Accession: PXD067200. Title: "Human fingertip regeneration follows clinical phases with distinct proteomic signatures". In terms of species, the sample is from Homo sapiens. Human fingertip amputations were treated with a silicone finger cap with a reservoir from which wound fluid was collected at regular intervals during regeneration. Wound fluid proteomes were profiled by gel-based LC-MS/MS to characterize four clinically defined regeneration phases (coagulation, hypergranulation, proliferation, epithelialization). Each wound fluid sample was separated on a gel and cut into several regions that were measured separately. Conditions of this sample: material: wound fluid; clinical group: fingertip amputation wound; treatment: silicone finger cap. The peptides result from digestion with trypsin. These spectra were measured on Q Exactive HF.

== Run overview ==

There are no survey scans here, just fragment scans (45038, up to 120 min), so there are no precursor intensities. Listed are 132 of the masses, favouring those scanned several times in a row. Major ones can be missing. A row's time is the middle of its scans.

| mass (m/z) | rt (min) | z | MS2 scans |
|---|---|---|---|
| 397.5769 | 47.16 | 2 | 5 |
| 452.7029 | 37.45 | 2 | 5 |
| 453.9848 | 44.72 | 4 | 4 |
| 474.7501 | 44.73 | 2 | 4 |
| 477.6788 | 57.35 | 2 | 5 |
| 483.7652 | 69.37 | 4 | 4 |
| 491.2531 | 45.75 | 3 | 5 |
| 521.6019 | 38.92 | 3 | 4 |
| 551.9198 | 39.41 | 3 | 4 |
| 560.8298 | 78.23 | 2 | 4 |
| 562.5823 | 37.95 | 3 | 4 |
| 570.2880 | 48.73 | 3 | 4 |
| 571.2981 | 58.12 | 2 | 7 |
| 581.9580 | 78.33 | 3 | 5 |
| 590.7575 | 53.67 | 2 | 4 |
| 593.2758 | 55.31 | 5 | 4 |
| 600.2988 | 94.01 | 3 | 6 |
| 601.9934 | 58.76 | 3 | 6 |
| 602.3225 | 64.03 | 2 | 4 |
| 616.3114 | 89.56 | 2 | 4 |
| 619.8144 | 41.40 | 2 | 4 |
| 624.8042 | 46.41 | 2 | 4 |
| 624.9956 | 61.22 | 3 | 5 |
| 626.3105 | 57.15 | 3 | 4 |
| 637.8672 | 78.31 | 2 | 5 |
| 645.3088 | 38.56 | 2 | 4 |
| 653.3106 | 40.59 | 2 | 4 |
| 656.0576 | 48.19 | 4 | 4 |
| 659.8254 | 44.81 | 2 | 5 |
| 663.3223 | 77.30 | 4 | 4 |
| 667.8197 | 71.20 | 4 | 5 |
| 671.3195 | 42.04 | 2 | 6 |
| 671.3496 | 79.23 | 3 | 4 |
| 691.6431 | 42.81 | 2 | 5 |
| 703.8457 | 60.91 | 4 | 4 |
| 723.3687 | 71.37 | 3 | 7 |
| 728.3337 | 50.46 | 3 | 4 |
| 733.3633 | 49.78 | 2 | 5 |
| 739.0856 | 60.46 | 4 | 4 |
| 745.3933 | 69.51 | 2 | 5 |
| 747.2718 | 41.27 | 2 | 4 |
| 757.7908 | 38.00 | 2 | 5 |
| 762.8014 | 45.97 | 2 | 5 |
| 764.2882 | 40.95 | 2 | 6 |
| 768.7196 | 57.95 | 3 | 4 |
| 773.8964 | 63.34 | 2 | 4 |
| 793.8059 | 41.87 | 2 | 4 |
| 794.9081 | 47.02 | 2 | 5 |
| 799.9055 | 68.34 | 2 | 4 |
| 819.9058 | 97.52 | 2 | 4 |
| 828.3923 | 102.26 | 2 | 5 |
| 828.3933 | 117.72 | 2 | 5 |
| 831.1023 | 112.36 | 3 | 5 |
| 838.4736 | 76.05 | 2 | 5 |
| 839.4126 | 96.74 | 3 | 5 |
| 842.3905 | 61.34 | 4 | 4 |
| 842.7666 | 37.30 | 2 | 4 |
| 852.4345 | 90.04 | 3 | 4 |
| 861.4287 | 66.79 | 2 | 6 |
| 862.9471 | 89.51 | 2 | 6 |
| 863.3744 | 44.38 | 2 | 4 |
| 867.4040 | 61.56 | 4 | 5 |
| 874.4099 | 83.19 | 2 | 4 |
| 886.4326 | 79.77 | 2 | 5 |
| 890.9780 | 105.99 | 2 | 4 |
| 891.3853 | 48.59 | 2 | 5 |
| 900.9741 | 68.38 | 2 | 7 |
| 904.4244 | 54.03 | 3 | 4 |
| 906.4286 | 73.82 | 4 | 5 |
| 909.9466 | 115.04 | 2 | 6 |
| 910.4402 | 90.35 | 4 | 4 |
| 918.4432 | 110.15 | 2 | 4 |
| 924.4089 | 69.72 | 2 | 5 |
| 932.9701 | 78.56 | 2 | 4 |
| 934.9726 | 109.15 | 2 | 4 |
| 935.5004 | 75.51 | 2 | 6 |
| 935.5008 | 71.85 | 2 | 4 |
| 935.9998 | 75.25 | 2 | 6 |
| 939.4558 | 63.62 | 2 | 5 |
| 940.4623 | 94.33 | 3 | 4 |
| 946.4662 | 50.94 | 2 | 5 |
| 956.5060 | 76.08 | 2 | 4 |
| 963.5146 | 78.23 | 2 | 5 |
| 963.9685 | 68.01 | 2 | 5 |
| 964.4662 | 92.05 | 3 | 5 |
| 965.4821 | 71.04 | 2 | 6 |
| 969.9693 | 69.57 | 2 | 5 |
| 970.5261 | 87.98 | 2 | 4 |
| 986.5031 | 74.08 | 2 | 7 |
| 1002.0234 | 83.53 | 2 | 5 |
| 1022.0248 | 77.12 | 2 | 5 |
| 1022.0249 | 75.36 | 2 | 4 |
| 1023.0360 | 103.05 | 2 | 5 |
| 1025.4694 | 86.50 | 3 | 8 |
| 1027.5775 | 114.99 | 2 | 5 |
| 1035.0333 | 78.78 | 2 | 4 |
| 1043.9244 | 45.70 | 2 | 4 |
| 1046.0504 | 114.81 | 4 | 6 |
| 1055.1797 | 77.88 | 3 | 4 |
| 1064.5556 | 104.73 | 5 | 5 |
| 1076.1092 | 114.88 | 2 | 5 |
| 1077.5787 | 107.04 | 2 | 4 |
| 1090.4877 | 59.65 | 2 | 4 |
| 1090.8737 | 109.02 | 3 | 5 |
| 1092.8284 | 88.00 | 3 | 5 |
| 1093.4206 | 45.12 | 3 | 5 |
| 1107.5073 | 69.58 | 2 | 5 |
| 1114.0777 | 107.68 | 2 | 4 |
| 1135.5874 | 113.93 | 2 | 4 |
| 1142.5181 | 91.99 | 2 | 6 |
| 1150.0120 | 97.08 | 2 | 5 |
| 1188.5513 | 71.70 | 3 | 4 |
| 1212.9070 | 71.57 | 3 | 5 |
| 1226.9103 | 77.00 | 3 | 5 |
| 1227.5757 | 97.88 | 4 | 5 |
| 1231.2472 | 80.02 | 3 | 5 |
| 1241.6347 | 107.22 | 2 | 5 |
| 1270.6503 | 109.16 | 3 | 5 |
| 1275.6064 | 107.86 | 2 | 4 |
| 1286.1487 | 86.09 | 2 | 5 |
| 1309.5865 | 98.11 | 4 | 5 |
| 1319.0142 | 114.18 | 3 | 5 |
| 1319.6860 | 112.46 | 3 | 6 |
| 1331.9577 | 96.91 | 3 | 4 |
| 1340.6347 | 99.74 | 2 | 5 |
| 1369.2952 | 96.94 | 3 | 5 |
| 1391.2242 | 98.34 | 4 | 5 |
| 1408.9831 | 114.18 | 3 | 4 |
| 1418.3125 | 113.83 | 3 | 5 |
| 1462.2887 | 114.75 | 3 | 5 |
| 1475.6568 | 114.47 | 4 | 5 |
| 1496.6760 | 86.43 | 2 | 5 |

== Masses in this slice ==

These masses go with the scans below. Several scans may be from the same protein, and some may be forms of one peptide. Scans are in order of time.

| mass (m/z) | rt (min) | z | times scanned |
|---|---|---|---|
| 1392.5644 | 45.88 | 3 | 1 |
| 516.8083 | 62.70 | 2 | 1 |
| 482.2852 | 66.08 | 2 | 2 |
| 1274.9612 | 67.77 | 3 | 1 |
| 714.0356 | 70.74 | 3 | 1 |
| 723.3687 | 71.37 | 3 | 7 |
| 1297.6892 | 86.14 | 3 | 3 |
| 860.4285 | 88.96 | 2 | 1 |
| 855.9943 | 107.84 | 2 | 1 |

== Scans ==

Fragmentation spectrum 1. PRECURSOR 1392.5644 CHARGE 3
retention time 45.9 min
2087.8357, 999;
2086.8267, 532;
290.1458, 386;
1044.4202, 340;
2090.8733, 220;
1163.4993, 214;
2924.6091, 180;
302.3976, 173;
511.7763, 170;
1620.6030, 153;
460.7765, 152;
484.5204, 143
Marked peaks:
2087.8357 y19
1044.4202 y19(2+)
2086.8267 b20
Ranked matches:
* NSHVGSDGSEGFHSEEDTDVDYEDDPLGDSGYASQPC(cam)AK with an M+2 precursor [60%]

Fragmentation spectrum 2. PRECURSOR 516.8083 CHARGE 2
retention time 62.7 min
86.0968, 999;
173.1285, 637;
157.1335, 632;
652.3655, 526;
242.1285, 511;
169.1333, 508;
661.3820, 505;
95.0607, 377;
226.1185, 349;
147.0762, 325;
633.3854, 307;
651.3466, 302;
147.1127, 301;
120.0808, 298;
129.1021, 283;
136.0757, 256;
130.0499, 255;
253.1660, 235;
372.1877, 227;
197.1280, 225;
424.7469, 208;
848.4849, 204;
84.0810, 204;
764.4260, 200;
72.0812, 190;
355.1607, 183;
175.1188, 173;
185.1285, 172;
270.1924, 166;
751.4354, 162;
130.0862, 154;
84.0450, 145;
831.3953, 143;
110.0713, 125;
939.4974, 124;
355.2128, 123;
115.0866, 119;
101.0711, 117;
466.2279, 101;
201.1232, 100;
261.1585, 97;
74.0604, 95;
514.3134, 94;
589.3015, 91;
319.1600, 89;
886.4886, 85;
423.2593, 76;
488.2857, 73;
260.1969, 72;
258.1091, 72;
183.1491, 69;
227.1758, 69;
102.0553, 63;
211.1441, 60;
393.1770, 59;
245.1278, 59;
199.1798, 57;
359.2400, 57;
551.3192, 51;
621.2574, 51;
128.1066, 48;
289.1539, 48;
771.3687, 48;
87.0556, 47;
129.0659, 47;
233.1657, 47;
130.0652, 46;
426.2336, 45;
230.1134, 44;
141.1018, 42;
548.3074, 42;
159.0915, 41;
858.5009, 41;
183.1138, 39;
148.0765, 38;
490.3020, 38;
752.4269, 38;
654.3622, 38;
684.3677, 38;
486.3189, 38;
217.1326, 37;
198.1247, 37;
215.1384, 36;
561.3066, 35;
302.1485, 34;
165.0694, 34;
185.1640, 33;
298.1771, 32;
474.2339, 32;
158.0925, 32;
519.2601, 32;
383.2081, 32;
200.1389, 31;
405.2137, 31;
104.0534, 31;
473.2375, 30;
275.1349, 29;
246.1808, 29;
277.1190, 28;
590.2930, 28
Marked peaks:
147.1127 y1
260.1969 y2
423.2593 y3
551.3192 y4
652.3655 y5
751.4354 y6
848.4849 y7
424.7469 y7(2+)
185.1285 b2
129.1021 y1-H2O
130.0862 y1-NH3
157.1335 a2
298.1771 int. PVT
393.1770 int. TQY
405.2137 int. QYL
426.2336 int. PVTQ
589.3015 int. PVTQY
72.0812 imm(V)
74.0604 imm(T)
84.0450 imm(Q-NH3)
84.0810 imm(K-NH3)
86.0968 imm(L/I)
101.0711 imm(Q)
136.0757 imm(Y)
Ranked matches:
* AIPVTQYLK [99%]
Probably co-isolated: IRPFFPQQ/2 at m/z 516.78, with y1 147.0762, b2 270.1924, y2 275.1349, y3 372.1877, b4 514.3134, b5 661.3820, b7 886.4886

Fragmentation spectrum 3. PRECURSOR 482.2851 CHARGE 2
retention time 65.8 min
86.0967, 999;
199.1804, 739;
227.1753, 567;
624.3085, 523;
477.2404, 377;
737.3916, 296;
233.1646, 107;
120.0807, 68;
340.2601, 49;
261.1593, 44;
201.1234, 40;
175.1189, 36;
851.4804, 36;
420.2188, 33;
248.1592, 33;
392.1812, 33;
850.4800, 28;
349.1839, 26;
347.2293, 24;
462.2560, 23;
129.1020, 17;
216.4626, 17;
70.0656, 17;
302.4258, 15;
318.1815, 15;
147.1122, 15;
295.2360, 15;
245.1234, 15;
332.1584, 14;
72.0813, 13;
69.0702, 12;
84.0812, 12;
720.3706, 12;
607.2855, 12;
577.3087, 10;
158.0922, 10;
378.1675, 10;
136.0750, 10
Marked peaks:
175.1189 y1
624.3085 y5
737.3916 y6
850.4800 y7
227.1753 b2
340.2601 b3
158.0922 y1-NH3
607.2855 y5-NH3
720.3706 y6-NH3
199.1804 a2
84.0812 imm(K-NH3)
86.0967 imm(L/I)
Ranked matches:
* LLLLGKC(triox)R [80%]

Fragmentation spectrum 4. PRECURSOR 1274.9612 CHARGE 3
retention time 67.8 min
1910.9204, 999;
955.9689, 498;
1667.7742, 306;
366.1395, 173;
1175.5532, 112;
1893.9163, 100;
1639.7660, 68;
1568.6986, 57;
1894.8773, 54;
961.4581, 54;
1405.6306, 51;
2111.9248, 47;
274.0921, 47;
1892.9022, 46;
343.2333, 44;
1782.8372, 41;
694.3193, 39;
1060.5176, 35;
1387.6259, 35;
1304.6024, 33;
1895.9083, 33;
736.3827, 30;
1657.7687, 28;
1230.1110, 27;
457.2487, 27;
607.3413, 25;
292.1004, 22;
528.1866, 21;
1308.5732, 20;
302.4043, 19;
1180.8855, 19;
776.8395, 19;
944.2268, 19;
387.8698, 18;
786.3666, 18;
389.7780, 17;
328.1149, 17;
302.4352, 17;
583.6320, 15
Marked peaks: nothing assigned
Ranked matches: unknown

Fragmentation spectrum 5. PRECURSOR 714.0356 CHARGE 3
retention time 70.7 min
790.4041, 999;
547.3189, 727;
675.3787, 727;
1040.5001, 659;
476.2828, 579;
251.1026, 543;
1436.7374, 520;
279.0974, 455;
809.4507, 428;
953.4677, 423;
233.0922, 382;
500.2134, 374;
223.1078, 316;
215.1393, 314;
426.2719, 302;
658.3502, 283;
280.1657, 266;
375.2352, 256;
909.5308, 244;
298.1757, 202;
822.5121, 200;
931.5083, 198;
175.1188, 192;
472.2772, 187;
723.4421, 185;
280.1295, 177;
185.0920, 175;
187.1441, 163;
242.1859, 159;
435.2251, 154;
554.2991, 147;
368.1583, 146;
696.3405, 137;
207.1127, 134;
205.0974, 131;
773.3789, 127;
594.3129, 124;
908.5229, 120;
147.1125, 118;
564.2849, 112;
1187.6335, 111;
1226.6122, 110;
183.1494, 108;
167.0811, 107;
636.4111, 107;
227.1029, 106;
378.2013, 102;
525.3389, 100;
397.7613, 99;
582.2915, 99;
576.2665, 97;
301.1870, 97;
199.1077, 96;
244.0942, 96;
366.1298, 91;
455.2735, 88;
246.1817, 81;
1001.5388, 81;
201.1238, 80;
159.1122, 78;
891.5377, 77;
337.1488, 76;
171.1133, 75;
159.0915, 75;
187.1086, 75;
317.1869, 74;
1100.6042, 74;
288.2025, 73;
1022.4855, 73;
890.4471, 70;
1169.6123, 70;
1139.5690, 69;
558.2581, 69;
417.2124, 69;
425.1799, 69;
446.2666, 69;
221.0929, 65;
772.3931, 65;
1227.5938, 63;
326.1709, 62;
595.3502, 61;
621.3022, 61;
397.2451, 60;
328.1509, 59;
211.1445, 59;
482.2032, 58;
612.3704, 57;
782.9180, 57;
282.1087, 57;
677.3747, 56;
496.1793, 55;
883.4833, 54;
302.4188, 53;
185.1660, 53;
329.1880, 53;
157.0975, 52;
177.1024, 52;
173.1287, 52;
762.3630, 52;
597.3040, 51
Marked peaks:
175.1188 y1
288.2025 y2
375.2352 y3
476.2828 y4
547.3189 y5
675.3787 y6
790.4041 y7
953.4677 y8
1040.5001 y9
1139.5690 y10
1436.7374 y13
782.9180 y14(2+)
931.5083 y17(2+)
279.0974 b2
576.2665 b5
1001.5388 b9
1100.6042 b10
1187.6335 b11
594.3129 b11(2+)
658.3502 y6-NH3
329.1880 y6-H2O(2+)
772.3931 y7-H2O
773.3789 y7-NH3
1022.4855 y9-H2O
558.2581 b5-H2O
1169.6123 b11-H2O
251.1026 a2
157.0975 int. PS-CO
159.1122 int. SV-CO
167.0811 int. PS-H2O
173.1287 int. SL-CO
183.1494 int. PL-CO
185.0920 int. PS
187.1086 int. SV
201.1238 int. SL
211.1445 int. PL
242.1859 int. LK
244.0942 int. DQ
280.1657 int. PSL-H2O
298.1757 int. PSL
366.1298 int. SYD
397.2451 int. PLSV
426.2719 int. PSLK
636.4111 int. PSLKPL
Ranked matches:
* YDPSLKPLSVSYDQATSLR [99%]

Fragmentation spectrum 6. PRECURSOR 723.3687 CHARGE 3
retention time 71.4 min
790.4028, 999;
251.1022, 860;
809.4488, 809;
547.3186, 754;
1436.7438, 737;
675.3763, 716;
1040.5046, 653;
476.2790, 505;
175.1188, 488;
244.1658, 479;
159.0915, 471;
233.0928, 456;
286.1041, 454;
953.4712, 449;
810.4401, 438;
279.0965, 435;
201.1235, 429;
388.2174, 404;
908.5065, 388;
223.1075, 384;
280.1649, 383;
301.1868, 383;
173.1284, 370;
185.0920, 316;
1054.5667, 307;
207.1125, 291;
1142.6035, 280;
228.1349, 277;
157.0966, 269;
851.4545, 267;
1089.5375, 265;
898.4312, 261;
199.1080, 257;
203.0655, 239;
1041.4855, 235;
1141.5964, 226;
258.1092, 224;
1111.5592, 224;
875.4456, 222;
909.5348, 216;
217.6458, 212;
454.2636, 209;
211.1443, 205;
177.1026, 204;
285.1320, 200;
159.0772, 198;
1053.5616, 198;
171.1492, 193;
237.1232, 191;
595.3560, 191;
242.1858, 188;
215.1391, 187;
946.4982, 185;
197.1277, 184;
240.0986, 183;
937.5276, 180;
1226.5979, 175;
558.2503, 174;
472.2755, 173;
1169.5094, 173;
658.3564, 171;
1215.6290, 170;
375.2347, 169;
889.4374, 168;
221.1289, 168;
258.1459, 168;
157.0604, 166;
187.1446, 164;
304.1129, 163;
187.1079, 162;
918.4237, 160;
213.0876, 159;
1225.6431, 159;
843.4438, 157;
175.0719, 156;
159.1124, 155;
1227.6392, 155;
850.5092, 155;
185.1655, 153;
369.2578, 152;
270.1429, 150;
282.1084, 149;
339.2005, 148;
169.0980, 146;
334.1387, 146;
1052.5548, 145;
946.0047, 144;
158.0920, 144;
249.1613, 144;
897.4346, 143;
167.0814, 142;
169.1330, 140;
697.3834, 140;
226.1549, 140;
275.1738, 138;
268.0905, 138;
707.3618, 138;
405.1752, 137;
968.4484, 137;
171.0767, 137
Marked peaks:
175.1188 y1
375.2347 y3
476.2790 y4
547.3186 y5
675.3763 y6
790.4028 y7
953.4712 y8
1040.5046 y9
1226.5979 y11
1436.7438 y13
279.0965 b2
1215.6290 b11
897.4346 b16(2+)
158.0920 y1-NH3
658.3564 y6-NH3
558.2503 b5-H2O
1111.5592 b10-NH3
251.1022 a2
454.2636 int. PSLK(fo)
Ranked matches:
* YDPSLK(fo)PLSVSYDQATSLR [45%]
* YDPS(fo)LKPLSVSYDQATSLR [30%]
* (fo)-YDPSLKPLSVSYDQATSLR [5%]
These differ only in where the modification sits.

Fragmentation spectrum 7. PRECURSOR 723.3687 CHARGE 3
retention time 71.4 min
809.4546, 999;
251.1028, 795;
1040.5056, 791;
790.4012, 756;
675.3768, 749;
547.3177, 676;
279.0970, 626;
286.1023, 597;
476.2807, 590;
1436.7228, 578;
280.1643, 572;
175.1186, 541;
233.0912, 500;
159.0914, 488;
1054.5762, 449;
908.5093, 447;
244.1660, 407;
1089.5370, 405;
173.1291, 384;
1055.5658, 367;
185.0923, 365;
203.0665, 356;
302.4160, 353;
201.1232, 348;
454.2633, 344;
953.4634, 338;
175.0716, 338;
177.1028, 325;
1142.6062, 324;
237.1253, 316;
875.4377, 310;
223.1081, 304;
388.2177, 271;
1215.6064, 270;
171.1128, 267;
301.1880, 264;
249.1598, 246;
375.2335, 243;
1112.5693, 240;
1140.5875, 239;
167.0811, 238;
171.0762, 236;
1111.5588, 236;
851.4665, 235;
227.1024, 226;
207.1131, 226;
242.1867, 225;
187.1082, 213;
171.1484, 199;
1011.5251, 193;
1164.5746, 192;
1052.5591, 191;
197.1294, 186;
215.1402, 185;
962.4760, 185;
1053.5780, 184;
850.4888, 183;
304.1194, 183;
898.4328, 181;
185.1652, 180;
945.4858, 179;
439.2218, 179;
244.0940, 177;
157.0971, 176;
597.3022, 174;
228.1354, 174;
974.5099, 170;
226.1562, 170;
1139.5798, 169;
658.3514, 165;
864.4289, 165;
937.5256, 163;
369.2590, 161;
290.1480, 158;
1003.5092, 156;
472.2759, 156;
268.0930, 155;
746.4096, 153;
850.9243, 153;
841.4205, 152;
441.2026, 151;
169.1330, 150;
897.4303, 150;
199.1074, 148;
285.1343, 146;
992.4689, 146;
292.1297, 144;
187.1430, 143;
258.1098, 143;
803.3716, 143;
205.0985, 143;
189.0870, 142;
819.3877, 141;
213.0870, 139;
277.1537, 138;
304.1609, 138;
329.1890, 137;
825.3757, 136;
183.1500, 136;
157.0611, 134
Marked peaks:
175.1186 y1
375.2335 y3
476.2807 y4
547.3177 y5
675.3768 y6
790.4012 y7
953.4634 y8
1040.5056 y9
1436.7228 y13
279.0970 b2
897.4303 b16(2+)
658.3514 y6-NH3
329.1890 y6-H2O(2+)
1111.5588 b10-NH3
251.1028 a2
454.2633 int. PS(fo)LK
1112.5693 b10-NH3 13C
Ranked matches:
* YDPS(fo)LKPLSVSYDQATSLR [50%]
* YDPSLKPLS(fo)VSYDQATSLR [25%]
* YDPSLK(fo)PLSVSYDQATSLR [10%]
These differ only in where the modification sits.

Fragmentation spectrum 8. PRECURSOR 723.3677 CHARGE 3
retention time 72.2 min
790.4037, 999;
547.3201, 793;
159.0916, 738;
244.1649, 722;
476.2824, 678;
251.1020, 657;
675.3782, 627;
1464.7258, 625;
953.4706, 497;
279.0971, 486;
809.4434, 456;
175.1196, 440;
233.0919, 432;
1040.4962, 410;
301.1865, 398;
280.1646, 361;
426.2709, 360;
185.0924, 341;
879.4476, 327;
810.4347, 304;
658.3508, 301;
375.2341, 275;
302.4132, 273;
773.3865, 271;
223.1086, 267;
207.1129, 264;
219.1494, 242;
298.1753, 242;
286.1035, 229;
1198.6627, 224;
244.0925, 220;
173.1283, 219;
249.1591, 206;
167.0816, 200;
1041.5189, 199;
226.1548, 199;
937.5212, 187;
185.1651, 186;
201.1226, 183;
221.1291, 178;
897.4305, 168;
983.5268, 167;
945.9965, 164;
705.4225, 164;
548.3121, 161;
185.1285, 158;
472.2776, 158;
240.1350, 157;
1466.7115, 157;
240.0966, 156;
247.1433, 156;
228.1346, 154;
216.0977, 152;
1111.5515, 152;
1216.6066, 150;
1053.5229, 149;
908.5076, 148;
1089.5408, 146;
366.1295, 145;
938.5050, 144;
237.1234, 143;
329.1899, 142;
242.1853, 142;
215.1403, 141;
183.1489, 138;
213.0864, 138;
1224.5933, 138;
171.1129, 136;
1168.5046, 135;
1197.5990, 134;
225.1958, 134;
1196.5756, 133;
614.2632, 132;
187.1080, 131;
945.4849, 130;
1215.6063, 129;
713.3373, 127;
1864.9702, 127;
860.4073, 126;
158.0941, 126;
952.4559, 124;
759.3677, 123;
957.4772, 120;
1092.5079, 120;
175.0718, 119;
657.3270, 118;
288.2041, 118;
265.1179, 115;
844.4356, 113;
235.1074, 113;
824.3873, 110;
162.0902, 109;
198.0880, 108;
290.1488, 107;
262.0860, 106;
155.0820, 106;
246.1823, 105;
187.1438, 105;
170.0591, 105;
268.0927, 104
Relative to scan 5, the neutral mass is about 28.00 Da heavier. Recurring here: that scan's y2, y3, y4, y5, y6, y7, y8 and y9. Moved by the same mass: scan 5's b11 to 1215.6063, y13 to 1464.7258.
Marked peaks:
175.1196 y1
288.2041 y2
375.2341 y3
476.2824 y4
547.3201 y5
675.3782 y6
790.4037 y7
953.4706 y8
1040.4962 y9
1464.7258 y13
279.0971 b2
1215.6063 b11
897.4305 b16(2+)
158.0941 y1-NH3
658.3508 y6-NH3
329.1899 y6-H2O(2+)
773.3865 y7-NH3
1111.5515 b10-NH3
1197.5990 b11-H2O
251.1020 a2
280.1646 int. PSL-H2O
298.1753 int. PSL
366.1295 int. SYD
426.2709 int. PSLK
1216.6066 b11 13C
Ranked matches:
* YDPSLKPLS(fo)VSYDQATSLR [60%]
* YDPS(fo)LKPLSVSYDQATSLR [15%]
These differ only in where the modification sits.

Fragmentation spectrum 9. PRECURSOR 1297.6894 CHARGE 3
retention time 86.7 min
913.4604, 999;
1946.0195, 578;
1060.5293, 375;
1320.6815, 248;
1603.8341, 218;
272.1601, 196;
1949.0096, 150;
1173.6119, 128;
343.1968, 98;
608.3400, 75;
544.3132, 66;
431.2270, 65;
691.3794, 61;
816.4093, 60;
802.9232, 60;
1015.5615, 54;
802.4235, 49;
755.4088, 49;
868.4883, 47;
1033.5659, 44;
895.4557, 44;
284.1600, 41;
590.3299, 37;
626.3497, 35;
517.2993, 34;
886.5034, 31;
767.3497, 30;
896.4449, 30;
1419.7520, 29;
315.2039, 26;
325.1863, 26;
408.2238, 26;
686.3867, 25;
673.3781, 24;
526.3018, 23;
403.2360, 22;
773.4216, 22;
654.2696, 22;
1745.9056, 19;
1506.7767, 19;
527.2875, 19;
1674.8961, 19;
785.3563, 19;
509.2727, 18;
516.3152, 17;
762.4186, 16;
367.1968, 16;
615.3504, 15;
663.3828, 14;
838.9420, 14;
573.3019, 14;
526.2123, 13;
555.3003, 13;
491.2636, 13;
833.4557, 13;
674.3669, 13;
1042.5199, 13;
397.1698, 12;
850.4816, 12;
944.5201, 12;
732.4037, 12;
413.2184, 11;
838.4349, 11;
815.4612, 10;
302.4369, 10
Marked peaks:
1320.6815 y11
1603.8341 y14
802.4235 y14(2+)
1173.6119 y31(3+)
1419.7520 b26(2+)
1033.5659 y8-H2O
673.3781 b12-H2O(2+)
802.9232 y14(2+) 13C
Ranked matches:
* ELKPIRC(cam)AQGLPAIFEYTVVGEPAPTVTWFKENK with an M+2 precursor [30%]

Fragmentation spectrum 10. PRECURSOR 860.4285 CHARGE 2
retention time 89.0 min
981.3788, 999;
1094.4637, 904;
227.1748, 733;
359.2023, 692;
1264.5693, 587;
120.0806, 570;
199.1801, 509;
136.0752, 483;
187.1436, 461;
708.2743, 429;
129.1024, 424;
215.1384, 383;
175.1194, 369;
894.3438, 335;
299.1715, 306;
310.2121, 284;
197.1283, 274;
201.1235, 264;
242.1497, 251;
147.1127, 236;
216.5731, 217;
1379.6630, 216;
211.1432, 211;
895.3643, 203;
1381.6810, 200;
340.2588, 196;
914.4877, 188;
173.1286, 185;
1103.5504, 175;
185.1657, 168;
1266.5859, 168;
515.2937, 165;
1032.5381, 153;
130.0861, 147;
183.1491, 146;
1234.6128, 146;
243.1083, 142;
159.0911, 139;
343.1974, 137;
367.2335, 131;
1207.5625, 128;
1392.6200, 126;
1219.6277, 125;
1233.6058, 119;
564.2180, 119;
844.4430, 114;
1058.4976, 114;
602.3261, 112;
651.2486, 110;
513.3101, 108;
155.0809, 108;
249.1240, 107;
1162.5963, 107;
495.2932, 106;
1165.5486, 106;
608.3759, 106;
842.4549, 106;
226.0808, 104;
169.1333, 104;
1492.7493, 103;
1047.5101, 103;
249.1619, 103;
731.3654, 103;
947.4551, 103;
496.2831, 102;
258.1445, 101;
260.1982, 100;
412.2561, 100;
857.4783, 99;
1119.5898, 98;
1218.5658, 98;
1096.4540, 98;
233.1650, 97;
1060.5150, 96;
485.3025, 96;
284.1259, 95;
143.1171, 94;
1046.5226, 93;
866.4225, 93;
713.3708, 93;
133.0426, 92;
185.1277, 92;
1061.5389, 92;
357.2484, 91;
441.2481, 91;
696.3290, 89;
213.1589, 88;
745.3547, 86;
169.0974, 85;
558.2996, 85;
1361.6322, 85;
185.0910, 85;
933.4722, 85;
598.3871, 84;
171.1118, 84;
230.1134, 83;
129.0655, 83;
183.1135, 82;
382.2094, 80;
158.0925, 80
Marked peaks:
175.1194 y1
564.2180 y5
651.2486 y6
708.2743 y7
894.3438 y8
981.3788 y9
1094.4637 y10
1207.5625 y11
1264.5693 y12
1392.6200 y13
215.1384 b2
513.3101 b5
158.0925 y1-NH3
197.1283 b2-H2O
310.2121 b3-H2O
495.2932 b5-H2O
496.2831 b5-NH3
608.3759 b6-H2O
187.1436 a2
299.1715 int. LQG
343.1974 int. TLQ
412.2561 int. LQGI
133.0426 imm(C(cam))
159.0911 imm(W)
Ranked matches:
* LTLQGIISWGSGC(cam)GDR [99%]

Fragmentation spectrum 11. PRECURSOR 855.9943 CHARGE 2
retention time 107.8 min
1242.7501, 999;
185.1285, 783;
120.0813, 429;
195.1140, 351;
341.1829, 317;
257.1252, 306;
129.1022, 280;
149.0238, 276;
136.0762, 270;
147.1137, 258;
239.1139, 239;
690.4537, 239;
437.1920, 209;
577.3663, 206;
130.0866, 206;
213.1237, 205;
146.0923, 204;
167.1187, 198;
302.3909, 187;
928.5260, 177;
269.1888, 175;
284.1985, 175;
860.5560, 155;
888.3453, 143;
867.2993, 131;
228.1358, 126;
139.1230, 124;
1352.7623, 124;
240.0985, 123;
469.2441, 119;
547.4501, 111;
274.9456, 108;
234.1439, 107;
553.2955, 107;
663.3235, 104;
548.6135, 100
Marked peaks:
147.1137 y1
577.3663 y5
690.4537 y6
860.5560 y8
1242.7501 y12
213.1237 b2
341.1829 b3
469.2441 b4
129.1022 y1-H2O
130.0866 y1-NH3
195.1140 b2-H2O
185.1285 a2
228.1358 int. VQ
257.1252 int. QQ
284.1985 int. LAV
553.2955 int. PDGLAV
120.0813 imm(F)
Ranked matches:
* (ac)-AVQQPDGLAVLGIFLK [35%]

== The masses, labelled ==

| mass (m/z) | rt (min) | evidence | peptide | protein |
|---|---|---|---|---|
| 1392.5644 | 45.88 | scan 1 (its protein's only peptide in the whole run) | NSHVGSDGSEGFHSEEDTDVDYEDDPLGDSGYASQPC(cam)AK with an M+2 precursor (uncertain) | FOXN2, if the peptide is right (rests on one peptide) |
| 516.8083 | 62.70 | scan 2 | AIPVTQYLK | AFM |
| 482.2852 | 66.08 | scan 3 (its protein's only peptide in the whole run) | LLLLGKC(triox)R (uncertain) | GIMAP8, if the peptide is right (rests on one peptide) |
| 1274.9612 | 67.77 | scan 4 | unassigned | - |
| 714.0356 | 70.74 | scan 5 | YDPSLKPLSVSYDQATSLR | CA2 |
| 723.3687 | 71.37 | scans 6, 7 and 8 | YDPSLKPLS(fo)VSYDQATSLR (uncertain) | CA2, if the peptide is right |
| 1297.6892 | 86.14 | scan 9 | ELKPIRC(cam)AQGLPAIFEYTVVGEPAPTVTWFKENK with an M+2 precursor (only a guess) | TTN, if the peptide is right |
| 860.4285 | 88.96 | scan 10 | LTLQGIISWGSGC(cam)GDR | F12 |
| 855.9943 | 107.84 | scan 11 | (ac)-AVQQPDGLAVLGIFLK (only a guess) | CA2, if the peptide is right |